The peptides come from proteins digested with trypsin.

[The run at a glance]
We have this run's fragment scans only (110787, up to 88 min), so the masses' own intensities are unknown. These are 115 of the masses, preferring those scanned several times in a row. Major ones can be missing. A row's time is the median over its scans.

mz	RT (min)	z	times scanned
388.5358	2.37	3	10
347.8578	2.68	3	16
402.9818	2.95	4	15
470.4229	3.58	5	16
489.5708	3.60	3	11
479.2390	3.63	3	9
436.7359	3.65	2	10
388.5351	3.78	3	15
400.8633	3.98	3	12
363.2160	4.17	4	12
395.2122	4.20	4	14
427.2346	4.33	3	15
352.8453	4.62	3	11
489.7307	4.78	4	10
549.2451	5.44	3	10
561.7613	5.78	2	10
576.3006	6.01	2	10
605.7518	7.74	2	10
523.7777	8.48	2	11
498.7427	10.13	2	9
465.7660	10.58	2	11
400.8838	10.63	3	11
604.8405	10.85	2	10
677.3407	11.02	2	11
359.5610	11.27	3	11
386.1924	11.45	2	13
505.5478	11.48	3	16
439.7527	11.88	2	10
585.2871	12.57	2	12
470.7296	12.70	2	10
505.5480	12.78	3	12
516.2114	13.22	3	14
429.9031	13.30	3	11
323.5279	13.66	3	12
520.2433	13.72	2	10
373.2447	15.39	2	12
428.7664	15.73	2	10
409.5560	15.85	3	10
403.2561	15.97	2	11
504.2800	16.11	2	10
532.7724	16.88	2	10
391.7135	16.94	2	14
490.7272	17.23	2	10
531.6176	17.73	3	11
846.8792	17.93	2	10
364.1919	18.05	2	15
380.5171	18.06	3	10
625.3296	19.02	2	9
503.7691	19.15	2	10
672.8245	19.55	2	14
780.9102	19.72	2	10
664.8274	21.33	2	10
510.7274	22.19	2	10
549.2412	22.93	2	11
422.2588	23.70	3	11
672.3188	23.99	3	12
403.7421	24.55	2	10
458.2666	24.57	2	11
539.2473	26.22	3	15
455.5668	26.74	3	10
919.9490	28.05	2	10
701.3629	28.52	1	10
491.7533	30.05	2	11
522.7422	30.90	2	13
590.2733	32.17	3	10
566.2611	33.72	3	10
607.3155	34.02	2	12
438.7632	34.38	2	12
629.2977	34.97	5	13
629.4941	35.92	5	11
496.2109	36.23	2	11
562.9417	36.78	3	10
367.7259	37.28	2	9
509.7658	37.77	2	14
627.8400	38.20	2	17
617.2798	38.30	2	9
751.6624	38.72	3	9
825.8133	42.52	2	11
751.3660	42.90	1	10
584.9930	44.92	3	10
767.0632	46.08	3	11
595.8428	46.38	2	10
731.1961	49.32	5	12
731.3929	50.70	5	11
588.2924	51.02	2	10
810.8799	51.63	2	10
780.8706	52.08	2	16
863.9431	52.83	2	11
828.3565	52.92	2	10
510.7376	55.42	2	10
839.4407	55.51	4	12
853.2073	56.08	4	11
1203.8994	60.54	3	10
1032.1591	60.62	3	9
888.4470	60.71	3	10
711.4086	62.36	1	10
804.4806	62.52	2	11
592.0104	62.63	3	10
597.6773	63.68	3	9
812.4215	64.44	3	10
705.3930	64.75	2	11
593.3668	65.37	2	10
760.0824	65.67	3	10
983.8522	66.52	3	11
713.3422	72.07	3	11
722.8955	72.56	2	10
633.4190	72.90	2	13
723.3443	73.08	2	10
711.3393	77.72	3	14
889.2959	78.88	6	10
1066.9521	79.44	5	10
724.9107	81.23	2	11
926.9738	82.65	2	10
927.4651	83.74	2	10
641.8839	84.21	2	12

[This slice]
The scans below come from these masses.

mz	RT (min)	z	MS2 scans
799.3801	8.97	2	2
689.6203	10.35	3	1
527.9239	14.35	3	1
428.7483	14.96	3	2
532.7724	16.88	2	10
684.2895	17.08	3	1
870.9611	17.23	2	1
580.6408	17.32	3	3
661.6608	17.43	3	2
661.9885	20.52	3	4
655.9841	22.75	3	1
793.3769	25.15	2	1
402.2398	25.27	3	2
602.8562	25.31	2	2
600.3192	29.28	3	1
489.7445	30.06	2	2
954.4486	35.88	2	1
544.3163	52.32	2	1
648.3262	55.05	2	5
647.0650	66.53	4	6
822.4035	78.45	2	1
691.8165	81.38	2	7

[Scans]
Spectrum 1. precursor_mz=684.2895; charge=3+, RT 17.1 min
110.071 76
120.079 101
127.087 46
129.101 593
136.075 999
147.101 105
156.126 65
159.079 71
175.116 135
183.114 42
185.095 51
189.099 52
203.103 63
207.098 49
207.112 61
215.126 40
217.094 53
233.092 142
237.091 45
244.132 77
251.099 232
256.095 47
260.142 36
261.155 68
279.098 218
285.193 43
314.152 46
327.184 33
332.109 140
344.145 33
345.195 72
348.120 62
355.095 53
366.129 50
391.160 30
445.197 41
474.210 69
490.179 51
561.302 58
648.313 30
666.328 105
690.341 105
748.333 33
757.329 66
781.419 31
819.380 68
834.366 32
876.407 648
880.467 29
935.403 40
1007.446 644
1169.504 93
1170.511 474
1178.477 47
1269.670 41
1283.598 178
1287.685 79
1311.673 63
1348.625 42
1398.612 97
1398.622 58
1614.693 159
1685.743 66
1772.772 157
Putative IDs:
1) YDSATDDLYMGEEEKER	0.99
Ion assignments: 136.075 -> imm(Y) | 175.116 -> y1 | 251.099 -> a2 | 279.098 -> b2 | 332.109 -> TDD internal | 344.145 -> DDL internal | 348.120 -> b3-H2O | 366.129 -> b3 | 445.197 -> TDDL internal | 561.302 -> y4 | 690.341 -> y5 | 748.333 -> y12-H2O²⁺ | 757.329 -> y12²⁺ | 819.380 -> y6 | 834.366 -> y14-H2O²⁺ | 876.407 -> y7 | 935.403 -> y16-H2O²⁺ | 1007.446 -> y8 | 1170.511 -> y9 | 1283.598 -> y10 | 1398.622 -> y11 | 1614.693 -> y13 | 1685.743 -> y14 | 1772.772 -> y15

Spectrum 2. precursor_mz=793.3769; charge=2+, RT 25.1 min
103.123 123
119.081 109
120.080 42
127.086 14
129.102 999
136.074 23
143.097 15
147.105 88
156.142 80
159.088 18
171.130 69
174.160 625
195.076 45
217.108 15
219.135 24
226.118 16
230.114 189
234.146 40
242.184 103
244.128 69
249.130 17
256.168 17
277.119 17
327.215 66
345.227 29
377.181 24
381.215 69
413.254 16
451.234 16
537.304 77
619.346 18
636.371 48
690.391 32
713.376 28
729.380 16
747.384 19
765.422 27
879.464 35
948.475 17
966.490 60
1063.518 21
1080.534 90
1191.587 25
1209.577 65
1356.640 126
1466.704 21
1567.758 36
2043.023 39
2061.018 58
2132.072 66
Putative IDs:
1) TQFENSNEVGVFSK	0.99
Ion assignments: 120.080 -> imm(F) | 129.102 -> y1-H2O | 230.114 -> b2 | 234.146 -> y2 | 256.168 -> VGV internal | 377.181 -> b3 | 381.215 -> y3 | 537.304 -> y5 | 619.346 -> y6-NH3 | 636.371 -> y6 | 765.422 -> y7 | 879.464 -> y8 | 948.475 -> y9-H2O | 966.490 -> y9 | 1063.518 -> y10-NH3 | 1080.534 -> y10 | 1209.577 -> y11 | 1356.640 -> y12 | 1466.704 -> y13-H2O

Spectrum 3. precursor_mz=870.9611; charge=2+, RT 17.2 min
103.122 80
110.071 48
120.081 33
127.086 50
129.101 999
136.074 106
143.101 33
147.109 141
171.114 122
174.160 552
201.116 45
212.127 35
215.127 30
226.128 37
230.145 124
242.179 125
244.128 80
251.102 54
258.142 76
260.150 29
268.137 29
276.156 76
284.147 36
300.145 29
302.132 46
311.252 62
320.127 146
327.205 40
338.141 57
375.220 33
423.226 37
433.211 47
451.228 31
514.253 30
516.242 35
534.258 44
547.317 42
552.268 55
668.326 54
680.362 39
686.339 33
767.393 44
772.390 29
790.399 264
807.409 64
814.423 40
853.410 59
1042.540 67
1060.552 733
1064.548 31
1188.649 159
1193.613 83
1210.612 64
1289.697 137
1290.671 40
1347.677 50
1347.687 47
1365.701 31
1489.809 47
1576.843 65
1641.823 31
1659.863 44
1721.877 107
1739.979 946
Putative IDs:
1) YSSLTKPSSLEATVEK at M+1	0.99
Ion assignments: 129.101 -> y1-H2O | 136.074 -> imm(Y) | 251.102 -> b2 | 258.142 -> y2-H2O | 276.156 -> y2 | 302.132 -> EAT internal | 320.127 -> b3-H2O | 327.205 -> TKP internal | 338.141 -> b3 | 375.220 -> y3 | 423.226 -> a4 | 433.211 -> b4-H2O | 451.228 -> b4 | 514.253 -> PSSLE internal | 534.258 -> b5-H2O | 547.317 -> y5 | 552.268 -> b5 | 680.362 -> b6 | 1042.540 -> y10-H2O | 1060.552 -> y10 | 1064.548 -> b10 | 1188.649 -> y11 | 1193.613 -> b11 | 1289.697 -> y12 | 1347.677 -> b13-H2O | 1365.701 -> b13 | 1489.809 -> y14 | 1576.843 -> y15

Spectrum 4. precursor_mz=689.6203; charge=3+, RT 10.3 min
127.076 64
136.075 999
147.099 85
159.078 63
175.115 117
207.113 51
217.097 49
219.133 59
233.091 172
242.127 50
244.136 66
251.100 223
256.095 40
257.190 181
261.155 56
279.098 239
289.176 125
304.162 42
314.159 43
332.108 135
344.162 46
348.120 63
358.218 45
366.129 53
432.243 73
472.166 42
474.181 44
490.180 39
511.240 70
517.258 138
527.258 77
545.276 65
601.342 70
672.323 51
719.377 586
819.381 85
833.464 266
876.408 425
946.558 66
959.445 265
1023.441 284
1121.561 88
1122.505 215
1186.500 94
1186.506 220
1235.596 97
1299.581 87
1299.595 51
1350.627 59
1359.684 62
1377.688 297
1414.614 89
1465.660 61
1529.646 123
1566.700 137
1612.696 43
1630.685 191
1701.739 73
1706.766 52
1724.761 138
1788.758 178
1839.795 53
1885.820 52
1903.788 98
Against scan 1, this peptide measures about 15.99 Da heavier. Recurring here: that scan's b2, b3, y6 and y7. Shifted by that mass: scan 1's y8 to 1023.441, y9 to 1186.506, y10 to 1299.595, y11 to 1414.614, y13 to 1630.685.
Putative IDs:
1) YDSATDDLYM(+15.99)GEEEKER	0.99
Ion assignments: 136.075 -> imm(Y) | 159.078 -> SA internal | 251.100 -> a2 | 279.098 -> b2 | 304.162 -> y2 | 332.108 -> TDD internal | 348.120 -> b3-H2O | 366.129 -> b3 | 819.381 -> y6 | 876.408 -> y7 | 959.445 -> y8-CH4SO | 1023.441 -> y8 | 1122.505 -> y9-CH4SO | 1186.506 -> y9 | 1235.596 -> y10-CH4SO | 1299.595 -> y10 | 1414.614 -> y11 | 1529.646 -> y12 | 1566.700 -> y13-CH4SO | 1612.696 -> y13-H2O | 1630.685 -> y13 | 1701.739 -> y14 | 1724.761 -> y15-CH4SO | 1788.758 -> y15 | 1839.795 -> y16-CH4SO | 1903.788 -> y16

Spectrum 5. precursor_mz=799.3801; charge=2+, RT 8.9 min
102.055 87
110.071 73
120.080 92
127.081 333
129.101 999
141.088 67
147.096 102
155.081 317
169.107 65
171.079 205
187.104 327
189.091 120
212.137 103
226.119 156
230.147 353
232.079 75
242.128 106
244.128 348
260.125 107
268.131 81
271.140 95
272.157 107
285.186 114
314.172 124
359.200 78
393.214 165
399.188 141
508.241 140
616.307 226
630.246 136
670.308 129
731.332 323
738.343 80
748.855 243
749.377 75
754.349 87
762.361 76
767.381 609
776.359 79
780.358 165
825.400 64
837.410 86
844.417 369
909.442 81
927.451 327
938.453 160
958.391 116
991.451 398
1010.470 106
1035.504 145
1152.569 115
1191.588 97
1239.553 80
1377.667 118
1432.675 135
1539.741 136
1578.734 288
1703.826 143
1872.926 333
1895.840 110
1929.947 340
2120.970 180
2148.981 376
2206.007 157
Putative IDs:
1) TKYDVM(+15.99)IDEQSPR	0.99
Ion assignments: 102.055 -> imm(E) | 212.137 -> b2-H2O | 230.147 -> b2 | 359.200 -> y3 | 393.214 -> b3 | 508.241 -> b4 | 616.307 -> y5 | 731.332 -> y6 | 748.855 -> y12²⁺ | 754.349 -> b6 | 767.381 -> p-CH4SO²⁺ | 844.417 -> y7 | 927.451 -> y8-CH4SO | 991.451 -> y8 | 1239.553 -> b10

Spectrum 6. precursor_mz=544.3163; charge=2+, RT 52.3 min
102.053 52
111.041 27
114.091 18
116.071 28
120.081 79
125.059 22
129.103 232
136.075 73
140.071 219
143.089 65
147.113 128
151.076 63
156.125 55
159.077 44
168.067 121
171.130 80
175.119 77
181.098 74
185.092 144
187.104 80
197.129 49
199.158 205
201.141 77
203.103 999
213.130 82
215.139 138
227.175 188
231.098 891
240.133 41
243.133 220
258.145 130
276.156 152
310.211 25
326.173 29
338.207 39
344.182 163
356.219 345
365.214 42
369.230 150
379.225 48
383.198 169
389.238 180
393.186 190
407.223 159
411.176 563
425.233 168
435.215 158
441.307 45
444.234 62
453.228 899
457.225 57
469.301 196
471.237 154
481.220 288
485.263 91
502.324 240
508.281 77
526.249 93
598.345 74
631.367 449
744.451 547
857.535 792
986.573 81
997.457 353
Putative IDs:
1) TELIELLEK	0.99
Ion assignments: 102.053 -> imm(E) | 129.103 -> y1-H2O | 147.113 -> y1 | 203.103 -> a2 | 215.139 -> EL-CO internal | 227.175 -> LI internal | 231.098 -> b2 | 243.133 -> EL internal | 258.145 -> y2-H2O | 276.156 -> y2 | 326.173 -> b3-H2O | 338.207 -> ELI-H2O internal | 344.182 -> b3 | 356.219 -> ELI internal | 389.238 -> y3 | 469.301 -> LIEL internal | 485.263 -> ELIE internal | 502.324 -> y4 | 631.367 -> y5 | 744.451 -> y6 | 857.535 -> y7 | 986.573 -> y8

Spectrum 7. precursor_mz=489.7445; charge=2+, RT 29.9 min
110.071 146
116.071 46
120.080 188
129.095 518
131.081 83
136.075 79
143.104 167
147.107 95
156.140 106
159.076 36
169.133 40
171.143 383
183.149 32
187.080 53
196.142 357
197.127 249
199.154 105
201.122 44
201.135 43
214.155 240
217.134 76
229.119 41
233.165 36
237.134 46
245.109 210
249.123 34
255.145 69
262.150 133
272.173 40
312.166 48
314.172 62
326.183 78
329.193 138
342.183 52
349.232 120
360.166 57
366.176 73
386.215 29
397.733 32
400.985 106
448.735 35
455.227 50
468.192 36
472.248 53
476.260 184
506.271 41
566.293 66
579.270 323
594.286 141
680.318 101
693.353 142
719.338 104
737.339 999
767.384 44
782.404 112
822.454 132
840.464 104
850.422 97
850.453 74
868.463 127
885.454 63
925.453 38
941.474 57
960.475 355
Putative IDs:
1) QIGTCFGPR	0.99
Ion assignments: 120.080 -> imm(F) | 214.155 -> a2 | 255.145 -> y2-NH3 | 272.173 -> y2 | 312.166 -> y3-NH3 | 329.193 -> y3 | 360.166 -> y7-H2O²⁺ | 476.260 -> y4 | 579.270 -> y5 | 680.318 -> y6 | 737.339 -> y7 | 850.422 -> y8

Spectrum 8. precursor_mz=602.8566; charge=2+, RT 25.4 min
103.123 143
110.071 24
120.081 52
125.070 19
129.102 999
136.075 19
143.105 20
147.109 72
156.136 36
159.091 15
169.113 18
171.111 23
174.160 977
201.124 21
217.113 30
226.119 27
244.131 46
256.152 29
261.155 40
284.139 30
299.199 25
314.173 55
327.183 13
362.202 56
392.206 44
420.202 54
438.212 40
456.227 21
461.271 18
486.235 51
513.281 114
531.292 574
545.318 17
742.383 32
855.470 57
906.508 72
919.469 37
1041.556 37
Putative IDs:
1) KGIAINFVTNK	0.90
Ion assignments: 120.081 -> imm(F) | 129.102 -> y1-H2O | 244.131 -> y2-NH3 | 261.155 -> y2 | 362.202 -> y3 | 461.271 -> y4 | 906.508 -> y8 | 1041.556 -> b10-NH3

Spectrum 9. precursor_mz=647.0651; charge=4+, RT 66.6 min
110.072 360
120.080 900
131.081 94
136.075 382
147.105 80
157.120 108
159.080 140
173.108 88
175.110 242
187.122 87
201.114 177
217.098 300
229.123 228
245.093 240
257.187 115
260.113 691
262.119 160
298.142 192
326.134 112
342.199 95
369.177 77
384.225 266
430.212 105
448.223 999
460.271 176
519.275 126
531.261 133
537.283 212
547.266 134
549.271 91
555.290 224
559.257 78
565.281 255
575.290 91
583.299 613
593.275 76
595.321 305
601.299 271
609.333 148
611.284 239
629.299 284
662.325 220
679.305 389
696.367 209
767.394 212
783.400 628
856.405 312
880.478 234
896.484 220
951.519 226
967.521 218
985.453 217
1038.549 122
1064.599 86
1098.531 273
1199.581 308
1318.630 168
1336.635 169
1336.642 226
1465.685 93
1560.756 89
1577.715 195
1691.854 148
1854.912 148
Putative IDs:
1) FNPEAATYLLEHTLEGHSDWVR	0.99
Ion assignments: 110.072 -> imm(H) | 120.080 -> imm(F) | 136.075 -> imm(Y) | 245.093 -> b2-NH3 | 262.119 -> b2 | 298.142 -> PEA internal | 369.177 -> PEAA internal | 460.271 -> y3 | 559.257 -> b5 | 575.290 -> y4 | 662.325 -> y5 | 856.405 -> y7 | 985.453 -> y8 | 1098.531 -> y9 | 1199.581 -> y10 | 1318.630 -> y11-H2O | 1336.642 -> y11 | 1465.685 -> y12 | 1560.756 -> y13-H2O | 1691.854 -> y14 | 1854.912 -> y15
Further peaks fit a co-eluting peptide: SAEEVASDIAALSSYGTIR (3+), giving 609.333 -> y5 | 696.367 -> y6 | 783.400 -> y7 | 896.484 -> y8 | 967.521 -> y9

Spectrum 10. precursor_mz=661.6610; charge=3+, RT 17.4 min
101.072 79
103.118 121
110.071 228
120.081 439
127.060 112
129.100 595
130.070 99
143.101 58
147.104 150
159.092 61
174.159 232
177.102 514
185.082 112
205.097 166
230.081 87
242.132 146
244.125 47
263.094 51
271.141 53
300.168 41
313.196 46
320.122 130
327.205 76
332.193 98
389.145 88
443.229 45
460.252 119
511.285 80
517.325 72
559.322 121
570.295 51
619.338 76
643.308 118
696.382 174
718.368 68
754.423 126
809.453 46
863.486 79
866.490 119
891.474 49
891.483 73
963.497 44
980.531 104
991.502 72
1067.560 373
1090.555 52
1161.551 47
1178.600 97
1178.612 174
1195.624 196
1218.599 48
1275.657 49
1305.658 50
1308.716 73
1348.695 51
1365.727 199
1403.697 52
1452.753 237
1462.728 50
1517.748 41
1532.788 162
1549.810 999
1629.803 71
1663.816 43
Putative IDs:
1) GFDNPSGLQSNGLHVQGQK	0.99
Ion assignments: 101.072 -> imm(Q) | 110.071 -> imm(H) | 120.081 -> imm(F) | 177.102 -> a2 | 205.097 -> b2 | 320.122 -> b3 | 332.193 -> y3 | 443.229 -> y4-NH3 | 460.252 -> y4 | 559.322 -> y5 | 696.382 -> y6 | 718.368 -> y14-NH3²⁺ | 809.453 -> y7 | 866.490 -> y8 | 963.497 -> y9-NH3 | 980.531 -> y9 | 1067.560 -> y10 | 1178.600 -> y11-NH3 | 1195.624 -> y11 | 1308.716 -> y12 | 1348.695 -> y13-NH3 | 1365.727 -> y13 | 1452.753 -> y14 | 1532.788 -> y15-NH3 | 1549.810 -> y15

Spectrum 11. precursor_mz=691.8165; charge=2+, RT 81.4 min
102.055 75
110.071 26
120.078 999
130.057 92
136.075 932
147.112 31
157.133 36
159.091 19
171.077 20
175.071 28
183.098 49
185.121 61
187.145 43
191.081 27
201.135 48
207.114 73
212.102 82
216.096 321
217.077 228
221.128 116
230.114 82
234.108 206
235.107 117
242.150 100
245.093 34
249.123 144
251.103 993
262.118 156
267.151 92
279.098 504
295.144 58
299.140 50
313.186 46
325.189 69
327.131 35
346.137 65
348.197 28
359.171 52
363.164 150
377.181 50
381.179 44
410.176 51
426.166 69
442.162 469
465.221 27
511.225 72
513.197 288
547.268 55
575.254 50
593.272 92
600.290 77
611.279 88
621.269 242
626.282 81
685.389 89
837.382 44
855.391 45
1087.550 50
Putative IDs:
1) DYYALQTFFNT	0.99
Ion assignments: 102.055 -> y1-H2O | 120.078 -> imm(F) | 136.075 -> imm(Y) | 207.114 -> YA-CO internal | 212.102 -> QT-H2O internal | 216.096 -> y2-H2O | 221.128 -> TF-CO internal | 230.114 -> QT internal | 234.108 -> y2 | 235.107 -> YA internal | 242.150 -> LQ internal | 249.123 -> TF internal | 251.103 -> a2 | 262.118 -> FN internal | 267.151 -> FF-CO internal | 279.098 -> b2 | 295.144 -> FF internal | 313.186 -> ALQ internal | 359.171 -> QTF-H2O internal | 363.164 -> y3-H2O | 377.181 -> QTF internal | 381.179 -> y3 | 442.162 -> b3 | 511.225 -> y4-NH3 | 513.197 -> b4 | 611.279 -> y5-H2O | 626.282 -> b5 | 837.382 -> b7-H2O | 855.391 -> b7

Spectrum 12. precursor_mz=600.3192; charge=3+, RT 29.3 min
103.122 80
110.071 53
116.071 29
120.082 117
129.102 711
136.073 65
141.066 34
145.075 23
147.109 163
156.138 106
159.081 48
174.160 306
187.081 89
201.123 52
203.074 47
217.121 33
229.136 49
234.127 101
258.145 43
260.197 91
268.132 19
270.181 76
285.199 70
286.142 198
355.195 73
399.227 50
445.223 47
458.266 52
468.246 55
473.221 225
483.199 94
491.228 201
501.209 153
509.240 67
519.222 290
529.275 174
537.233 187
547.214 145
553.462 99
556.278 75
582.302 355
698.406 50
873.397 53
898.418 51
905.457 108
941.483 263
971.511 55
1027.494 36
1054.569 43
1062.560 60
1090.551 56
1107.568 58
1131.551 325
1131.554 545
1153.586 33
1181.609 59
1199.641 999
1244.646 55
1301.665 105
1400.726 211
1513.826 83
Putative IDs:
1) ADVIVGLPEGKDEELSK	0.90
Ion assignments: 129.102 -> y1-H2O | 217.121 -> y2-NH3 | 258.145 -> a3 | 268.132 -> b3-H2O | 286.142 -> b3 | 399.227 -> b4 | 458.266 -> y4-H2O | 509.240 -> y9-NH3²⁺ | 905.457 -> y8 | 1131.554 -> y10 | 1244.646 -> y11 | 1301.665 -> y12 | 1400.726 -> y13 | 1513.826 -> y14

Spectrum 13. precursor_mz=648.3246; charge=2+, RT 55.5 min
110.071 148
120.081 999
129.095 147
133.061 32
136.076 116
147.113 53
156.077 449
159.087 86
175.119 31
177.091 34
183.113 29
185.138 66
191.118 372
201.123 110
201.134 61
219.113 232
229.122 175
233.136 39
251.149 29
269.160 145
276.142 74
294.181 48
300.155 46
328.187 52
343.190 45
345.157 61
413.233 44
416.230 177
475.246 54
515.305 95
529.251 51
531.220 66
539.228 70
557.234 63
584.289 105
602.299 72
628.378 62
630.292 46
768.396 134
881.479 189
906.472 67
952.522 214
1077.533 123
Putative IDs:
1) FAGNYDLVFLH	0.99
Ion assignments: 110.071 -> imm(H) | 120.081 -> imm(F) | 136.076 -> imm(Y) | 156.077 -> y1 | 191.118 -> a2 | 219.113 -> b2 | 251.149 -> y2-H2O | 269.160 -> y2 | 328.187 -> DLV internal | 416.230 -> y3 | 515.305 -> y4 | 628.378 -> y5 | 906.472 -> y7 | 1077.533 -> y9

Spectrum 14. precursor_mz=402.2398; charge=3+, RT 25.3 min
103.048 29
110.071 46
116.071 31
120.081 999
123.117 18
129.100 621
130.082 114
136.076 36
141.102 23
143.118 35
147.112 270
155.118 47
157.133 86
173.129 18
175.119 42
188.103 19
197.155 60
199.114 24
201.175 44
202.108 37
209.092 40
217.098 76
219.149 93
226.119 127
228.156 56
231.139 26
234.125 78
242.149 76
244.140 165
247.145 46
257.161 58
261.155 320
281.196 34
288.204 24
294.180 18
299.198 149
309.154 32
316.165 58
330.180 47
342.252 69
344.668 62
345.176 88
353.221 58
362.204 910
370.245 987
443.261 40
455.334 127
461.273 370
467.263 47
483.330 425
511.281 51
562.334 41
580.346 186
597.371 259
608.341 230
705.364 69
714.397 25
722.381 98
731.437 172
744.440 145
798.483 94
Same neutral mass as scan 8, in a different charge state and at about the same time. The peaks in common include scan 8's y2, y3 and y4.
Putative IDs:
1) KGIAINFVTNK	0.99
Ion assignments: 120.081 -> imm(F) | 141.102 -> b3-H2O²⁺ | 147.112 -> y1 | 219.149 -> FV-CO internal | 231.139 -> y4²⁺ | 242.149 -> GIA internal | 247.145 -> FV internal | 261.155 -> y2 | 281.196 -> b3-H2O | 342.252 -> a4 | 345.176 -> y3-NH3 | 353.221 -> b4-NH3 | 362.204 -> y3 | 370.245 -> b4 | 443.261 -> y4-H2O | 455.334 -> a5 | 461.273 -> y4 | 483.330 -> b5 | 580.346 -> b6-NH3 | 597.371 -> b6 | 608.341 -> y5 | 705.364 -> y6-NH3 | 722.381 -> y6 | 744.440 -> b7

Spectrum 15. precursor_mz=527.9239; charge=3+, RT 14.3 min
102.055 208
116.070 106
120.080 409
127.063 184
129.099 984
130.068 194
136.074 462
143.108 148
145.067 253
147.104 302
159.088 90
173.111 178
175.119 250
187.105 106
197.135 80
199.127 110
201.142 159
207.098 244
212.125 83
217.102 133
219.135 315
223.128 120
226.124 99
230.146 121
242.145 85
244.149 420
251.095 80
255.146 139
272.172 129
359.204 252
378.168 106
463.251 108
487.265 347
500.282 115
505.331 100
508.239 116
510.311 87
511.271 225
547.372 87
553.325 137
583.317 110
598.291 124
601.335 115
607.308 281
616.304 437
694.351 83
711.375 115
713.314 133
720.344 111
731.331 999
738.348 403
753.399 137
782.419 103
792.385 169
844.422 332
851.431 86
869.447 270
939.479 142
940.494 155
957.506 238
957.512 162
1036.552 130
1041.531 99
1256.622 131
Relative to scan 5, the neutral mass is about 16.00 Da lighter. The peaks in common include scan 5's b2, b4, y3, y5, y6 and y7. Shifted by that mass: that scan's b6 to 738.348.
Putative IDs:
1) TKYDVMIDEQSPR	0.99
Ion assignments: 102.055 -> imm(E) | 136.074 -> imm(Y) | 175.119 -> y1 | 230.146 -> b2 | 255.146 -> y2-NH3 | 272.172 -> y2 | 359.204 -> y3 | 378.168 -> YDV internal | 487.265 -> y4 | 508.239 -> b4 | 598.291 -> y5-H2O | 607.308 -> b5 | 616.304 -> y5 | 713.314 -> y6-H2O | 720.344 -> b6-H2O | 731.331 -> y6 | 738.348 -> b6 | 844.422 -> y7 | 851.431 -> b7

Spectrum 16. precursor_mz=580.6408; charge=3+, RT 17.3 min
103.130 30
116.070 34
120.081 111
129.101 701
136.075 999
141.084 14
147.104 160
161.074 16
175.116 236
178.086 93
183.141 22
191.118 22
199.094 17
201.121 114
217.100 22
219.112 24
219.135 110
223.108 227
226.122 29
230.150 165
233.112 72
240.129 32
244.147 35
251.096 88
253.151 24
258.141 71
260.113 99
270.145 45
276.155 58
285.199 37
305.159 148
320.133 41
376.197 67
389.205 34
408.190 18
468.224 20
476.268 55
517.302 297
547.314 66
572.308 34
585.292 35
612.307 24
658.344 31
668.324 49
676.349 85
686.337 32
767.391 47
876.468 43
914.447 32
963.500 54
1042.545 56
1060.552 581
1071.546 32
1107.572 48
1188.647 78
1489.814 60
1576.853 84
Putative IDs:
1) YSSLTKPSSLEATVEK	0.99
Ion assignments: 129.101 -> y1-H2O | 136.075 -> imm(Y) | 223.108 -> a2 | 230.150 -> TK internal | 258.141 -> y2-H2O | 276.155 -> y2 | 389.205 -> SSLT internal | 476.268 -> y4 | 547.314 -> y5 | 585.292 -> PSSLEA internal | 658.344 -> y6-H2O | 676.349 -> y6 | 876.468 -> y8 | 963.500 -> y9 | 1042.545 -> y10-H2O | 1060.552 -> y10 | 1188.647 -> y11 | 1489.814 -> y14 | 1576.853 -> y15

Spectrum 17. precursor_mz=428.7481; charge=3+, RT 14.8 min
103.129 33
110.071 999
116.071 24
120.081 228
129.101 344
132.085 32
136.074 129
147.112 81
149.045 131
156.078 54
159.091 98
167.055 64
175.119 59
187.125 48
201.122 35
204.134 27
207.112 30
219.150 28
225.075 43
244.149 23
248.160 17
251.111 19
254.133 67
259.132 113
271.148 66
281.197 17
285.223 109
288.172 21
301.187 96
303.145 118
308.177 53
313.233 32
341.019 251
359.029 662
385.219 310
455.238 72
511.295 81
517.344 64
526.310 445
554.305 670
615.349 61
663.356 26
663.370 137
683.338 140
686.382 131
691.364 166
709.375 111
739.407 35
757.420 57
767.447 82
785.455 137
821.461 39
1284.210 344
Putative IDs: unassigned

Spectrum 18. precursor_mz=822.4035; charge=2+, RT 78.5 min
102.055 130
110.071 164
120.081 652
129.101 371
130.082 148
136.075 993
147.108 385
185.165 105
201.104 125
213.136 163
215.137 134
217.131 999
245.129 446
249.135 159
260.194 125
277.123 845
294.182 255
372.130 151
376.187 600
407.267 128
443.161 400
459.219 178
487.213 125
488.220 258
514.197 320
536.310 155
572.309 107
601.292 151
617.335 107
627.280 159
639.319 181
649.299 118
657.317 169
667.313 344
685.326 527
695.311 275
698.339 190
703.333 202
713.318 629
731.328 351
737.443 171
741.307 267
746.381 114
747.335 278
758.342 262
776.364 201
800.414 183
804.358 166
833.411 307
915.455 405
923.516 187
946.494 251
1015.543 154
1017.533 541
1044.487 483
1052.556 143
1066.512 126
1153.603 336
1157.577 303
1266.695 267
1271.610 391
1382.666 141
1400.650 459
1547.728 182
Putative IDs:
1) Q(-17.03)MEAAIALSESALNGR	0.35
Ion assignments: 102.055 -> imm(E) | 443.161 -> b4 | 514.197 -> b5 | 617.335 -> y6 | 627.280 -> b6 | 746.381 -> y7 | 833.411 -> y8 | 946.494 -> y9 | 1017.533 -> y10

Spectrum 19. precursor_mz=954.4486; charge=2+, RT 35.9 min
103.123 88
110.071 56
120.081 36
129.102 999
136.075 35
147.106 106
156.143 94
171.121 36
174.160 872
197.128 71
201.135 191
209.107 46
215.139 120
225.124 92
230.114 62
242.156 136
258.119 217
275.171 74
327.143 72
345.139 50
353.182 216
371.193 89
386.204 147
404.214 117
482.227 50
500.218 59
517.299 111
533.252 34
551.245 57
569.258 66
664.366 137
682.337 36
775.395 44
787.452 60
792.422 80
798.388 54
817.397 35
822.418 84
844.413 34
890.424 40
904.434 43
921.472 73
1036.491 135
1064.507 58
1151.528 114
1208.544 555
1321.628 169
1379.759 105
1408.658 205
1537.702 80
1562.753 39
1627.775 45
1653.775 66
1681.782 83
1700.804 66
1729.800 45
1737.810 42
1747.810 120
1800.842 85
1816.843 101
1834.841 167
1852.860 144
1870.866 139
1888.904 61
Putative IDs:
1) ELQESLGDDEQFIEQK	0.99
Ion assignments: 120.081 -> imm(F) | 129.102 -> y1-H2O | 215.139 -> a2 | 225.124 -> b2-H2O | 275.171 -> y2 | 345.139 -> QES internal | 353.182 -> b3-H2O | 371.193 -> b3 | 386.204 -> y3-H2O | 404.214 -> y3 | 482.227 -> b4-H2O | 517.299 -> y4 | 569.258 -> b5-H2O | 664.366 -> y5 | 682.337 -> b6-H2O | 775.395 -> y6-NH3 | 792.422 -> y6 | 904.434 -> y7-NH3 | 921.472 -> y7 | 1036.491 -> y8 | 1151.528 -> y9 | 1208.544 -> y10 | 1321.628 -> y11 | 1408.658 -> y12 | 1537.702 -> y13

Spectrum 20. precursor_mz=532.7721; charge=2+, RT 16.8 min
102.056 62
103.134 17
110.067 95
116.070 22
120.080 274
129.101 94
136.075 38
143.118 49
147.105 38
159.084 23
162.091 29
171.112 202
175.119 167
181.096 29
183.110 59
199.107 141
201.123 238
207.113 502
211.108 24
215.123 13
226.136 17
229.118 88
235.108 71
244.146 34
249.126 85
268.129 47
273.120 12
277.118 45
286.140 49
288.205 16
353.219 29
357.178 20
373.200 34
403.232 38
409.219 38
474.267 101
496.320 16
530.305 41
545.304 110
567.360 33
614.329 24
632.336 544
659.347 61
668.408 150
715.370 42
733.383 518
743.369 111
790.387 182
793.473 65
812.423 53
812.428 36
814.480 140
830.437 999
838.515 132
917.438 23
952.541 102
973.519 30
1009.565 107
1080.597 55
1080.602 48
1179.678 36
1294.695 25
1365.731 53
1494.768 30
Putative IDs:
1) SFPTSAAIDR	0.99
Ion assignments: 120.080 -> imm(F) | 171.112 -> PT-CO internal | 175.119 -> y1 | 181.096 -> PT-H2O internal | 199.107 -> PT internal | 201.123 -> ID-CO internal | 207.113 -> a2 | 229.118 -> ID internal | 235.108 -> b2 | 268.129 -> PTS-H2O internal | 273.120 -> y2-NH3 | 286.140 -> PTS internal | 357.178 -> PTSA internal | 403.232 -> y3 | 474.267 -> y4 | 545.304 -> y5 | 614.329 -> y6-H2O | 632.336 -> y6 | 715.370 -> y7-H2O | 733.383 -> y7 | 812.428 -> y8-H2O | 830.437 -> y8

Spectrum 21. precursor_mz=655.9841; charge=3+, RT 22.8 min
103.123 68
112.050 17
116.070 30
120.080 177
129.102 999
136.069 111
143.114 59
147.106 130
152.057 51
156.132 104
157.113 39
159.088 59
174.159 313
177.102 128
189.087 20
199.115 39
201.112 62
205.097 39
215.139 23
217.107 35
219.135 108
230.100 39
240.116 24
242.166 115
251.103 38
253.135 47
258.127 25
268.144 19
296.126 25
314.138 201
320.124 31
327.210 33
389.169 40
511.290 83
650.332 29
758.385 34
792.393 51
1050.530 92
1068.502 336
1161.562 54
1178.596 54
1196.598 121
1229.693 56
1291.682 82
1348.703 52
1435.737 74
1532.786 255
Putative IDs:
1) GFDNPSGLQSN(-17.03)GLHVQGQK	0.15
2) GFDNPSGLQSNGLHVQ(-17.03)GQK	0.10
3) GFDNPSGLQSNGLHVQGQ(-17.03)K	0.10
Localization is not certain.
Ion assignments, assuming the first: 120.080 -> imm(F) | 129.102 -> y1-H2O | 177.102 -> a2 | 205.097 -> b2 | 320.124 -> b3 | 758.385 -> y15-NH3²⁺ | 1050.530 -> y10 | 1161.562 -> y11-NH3 | 1178.596 -> y11 | 1291.682 -> y12 | 1348.703 -> y13 | 1435.737 -> y14 | 1532.786 -> y15

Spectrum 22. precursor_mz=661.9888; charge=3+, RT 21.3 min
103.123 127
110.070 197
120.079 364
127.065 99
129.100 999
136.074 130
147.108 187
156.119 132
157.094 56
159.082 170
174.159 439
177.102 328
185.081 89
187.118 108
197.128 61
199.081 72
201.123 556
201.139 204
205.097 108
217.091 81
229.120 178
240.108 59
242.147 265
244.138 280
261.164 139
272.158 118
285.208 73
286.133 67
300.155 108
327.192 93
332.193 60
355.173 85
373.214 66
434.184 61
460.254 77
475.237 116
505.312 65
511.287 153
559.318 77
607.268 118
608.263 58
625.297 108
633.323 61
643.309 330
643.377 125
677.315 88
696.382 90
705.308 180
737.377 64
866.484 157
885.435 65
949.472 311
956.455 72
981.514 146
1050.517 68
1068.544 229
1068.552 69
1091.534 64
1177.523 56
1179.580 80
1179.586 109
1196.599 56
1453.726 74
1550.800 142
Against scan 10, the neutral mass is about 0.98 Da heavier. Recurring here: scan 10's b2, y3, y4, y5, y6 and y8. Moved by the same mass: scan 10's y9 to 981.514, y10 to 1068.544, y11 to 1196.599, y14 to 1453.726, y15 to 1550.800.
Putative IDs:
1) GFDNPSGLQSN(+0.98)GLHVQGQK	0.99
Ion assignments: 110.070 -> imm(H) | 120.079 -> imm(F) | 177.102 -> a2 | 205.097 -> b2 | 332.193 -> y3 | 460.254 -> y4 | 559.318 -> y5 | 696.382 -> y6 | 866.484 -> y8 | 981.514 -> y9 | 1050.517 -> y10-H2O | 1068.544 -> y10 | 1179.580 -> y11-NH3 | 1196.599 -> y11 | 1453.726 -> y14 | 1550.800 -> y15

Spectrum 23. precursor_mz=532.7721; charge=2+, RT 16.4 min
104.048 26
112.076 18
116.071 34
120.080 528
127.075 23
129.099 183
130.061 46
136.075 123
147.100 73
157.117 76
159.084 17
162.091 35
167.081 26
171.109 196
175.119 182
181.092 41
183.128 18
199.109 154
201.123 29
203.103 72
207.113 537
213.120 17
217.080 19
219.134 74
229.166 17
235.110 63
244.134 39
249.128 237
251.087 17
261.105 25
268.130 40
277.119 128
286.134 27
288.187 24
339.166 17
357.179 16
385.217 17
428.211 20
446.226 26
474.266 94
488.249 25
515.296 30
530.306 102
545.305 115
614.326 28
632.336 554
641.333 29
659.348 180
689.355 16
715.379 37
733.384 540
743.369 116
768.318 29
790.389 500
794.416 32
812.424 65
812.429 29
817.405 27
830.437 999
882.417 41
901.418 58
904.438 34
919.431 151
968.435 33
The same precursor as scan 20 and at about the same time. The peaks in common include scan 20's b2, y1, y4, y5, y6, y7 and y8.
Putative IDs:
1) SFPTSAAIDR	0.99
Ion assignments: 120.080 -> imm(F) | 175.119 -> y1 | 199.109 -> PT internal | 207.113 -> a2 | 235.110 -> b2 | 357.179 -> PTSA internal | 385.217 -> y3-H2O | 428.211 -> PTSAA internal | 474.266 -> y4 | 545.305 -> y5 | 614.326 -> y6-H2O | 632.336 -> y6 | 715.379 -> y7-H2O | 733.384 -> y7 | 812.424 -> y8-H2O | 830.437 -> y8
Further peaks fit a co-eluting peptide: FEMEQNLR (2+), giving 277.119 -> b2 | 530.306 -> y4 | 659.348 -> y5 | 790.389 -> y6 | 919.431 -> y7

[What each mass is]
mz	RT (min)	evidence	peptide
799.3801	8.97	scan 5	TKYDVM(+15.99)IDEQSPR
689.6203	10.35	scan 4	YDSATDDLYM(+15.99)GEEEKER
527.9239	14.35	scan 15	TKYDVMIDEQSPR
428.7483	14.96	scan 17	not assigned
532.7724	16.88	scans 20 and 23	SFPTSAAIDR
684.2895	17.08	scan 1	YDSATDDLYMGEEEKER
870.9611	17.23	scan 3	YSSLTKPSSLEATVEK at M+1
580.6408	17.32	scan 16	YSSLTKPSSLEATVEK
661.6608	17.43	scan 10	GFDNPSGLQSNGLHVQGQK
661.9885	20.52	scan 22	GFDNPSGLQSN(+0.98)GLHVQGQK
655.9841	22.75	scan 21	GFDNPSGLQSN(-17.03)GLHVQGQK (only a guess)
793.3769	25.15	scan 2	TQFENSNEVGVFSK
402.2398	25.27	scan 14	KGIAINFVTNK
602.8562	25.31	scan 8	KGIAINFVTNK
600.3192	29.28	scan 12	ADVIVGLPEGKDEELSK
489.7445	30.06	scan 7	QIGTCFGPR
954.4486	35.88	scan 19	ELQESLGDDEQFIEQK
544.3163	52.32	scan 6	TELIELLEK
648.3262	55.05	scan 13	FAGNYDLVFLH
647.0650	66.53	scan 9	FNPEAATYLLEHTLEGHSDWVR
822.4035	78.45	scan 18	Q(-17.03)MEAAIALSESALNGR (only a guess)
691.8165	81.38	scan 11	DYYALQTFFNT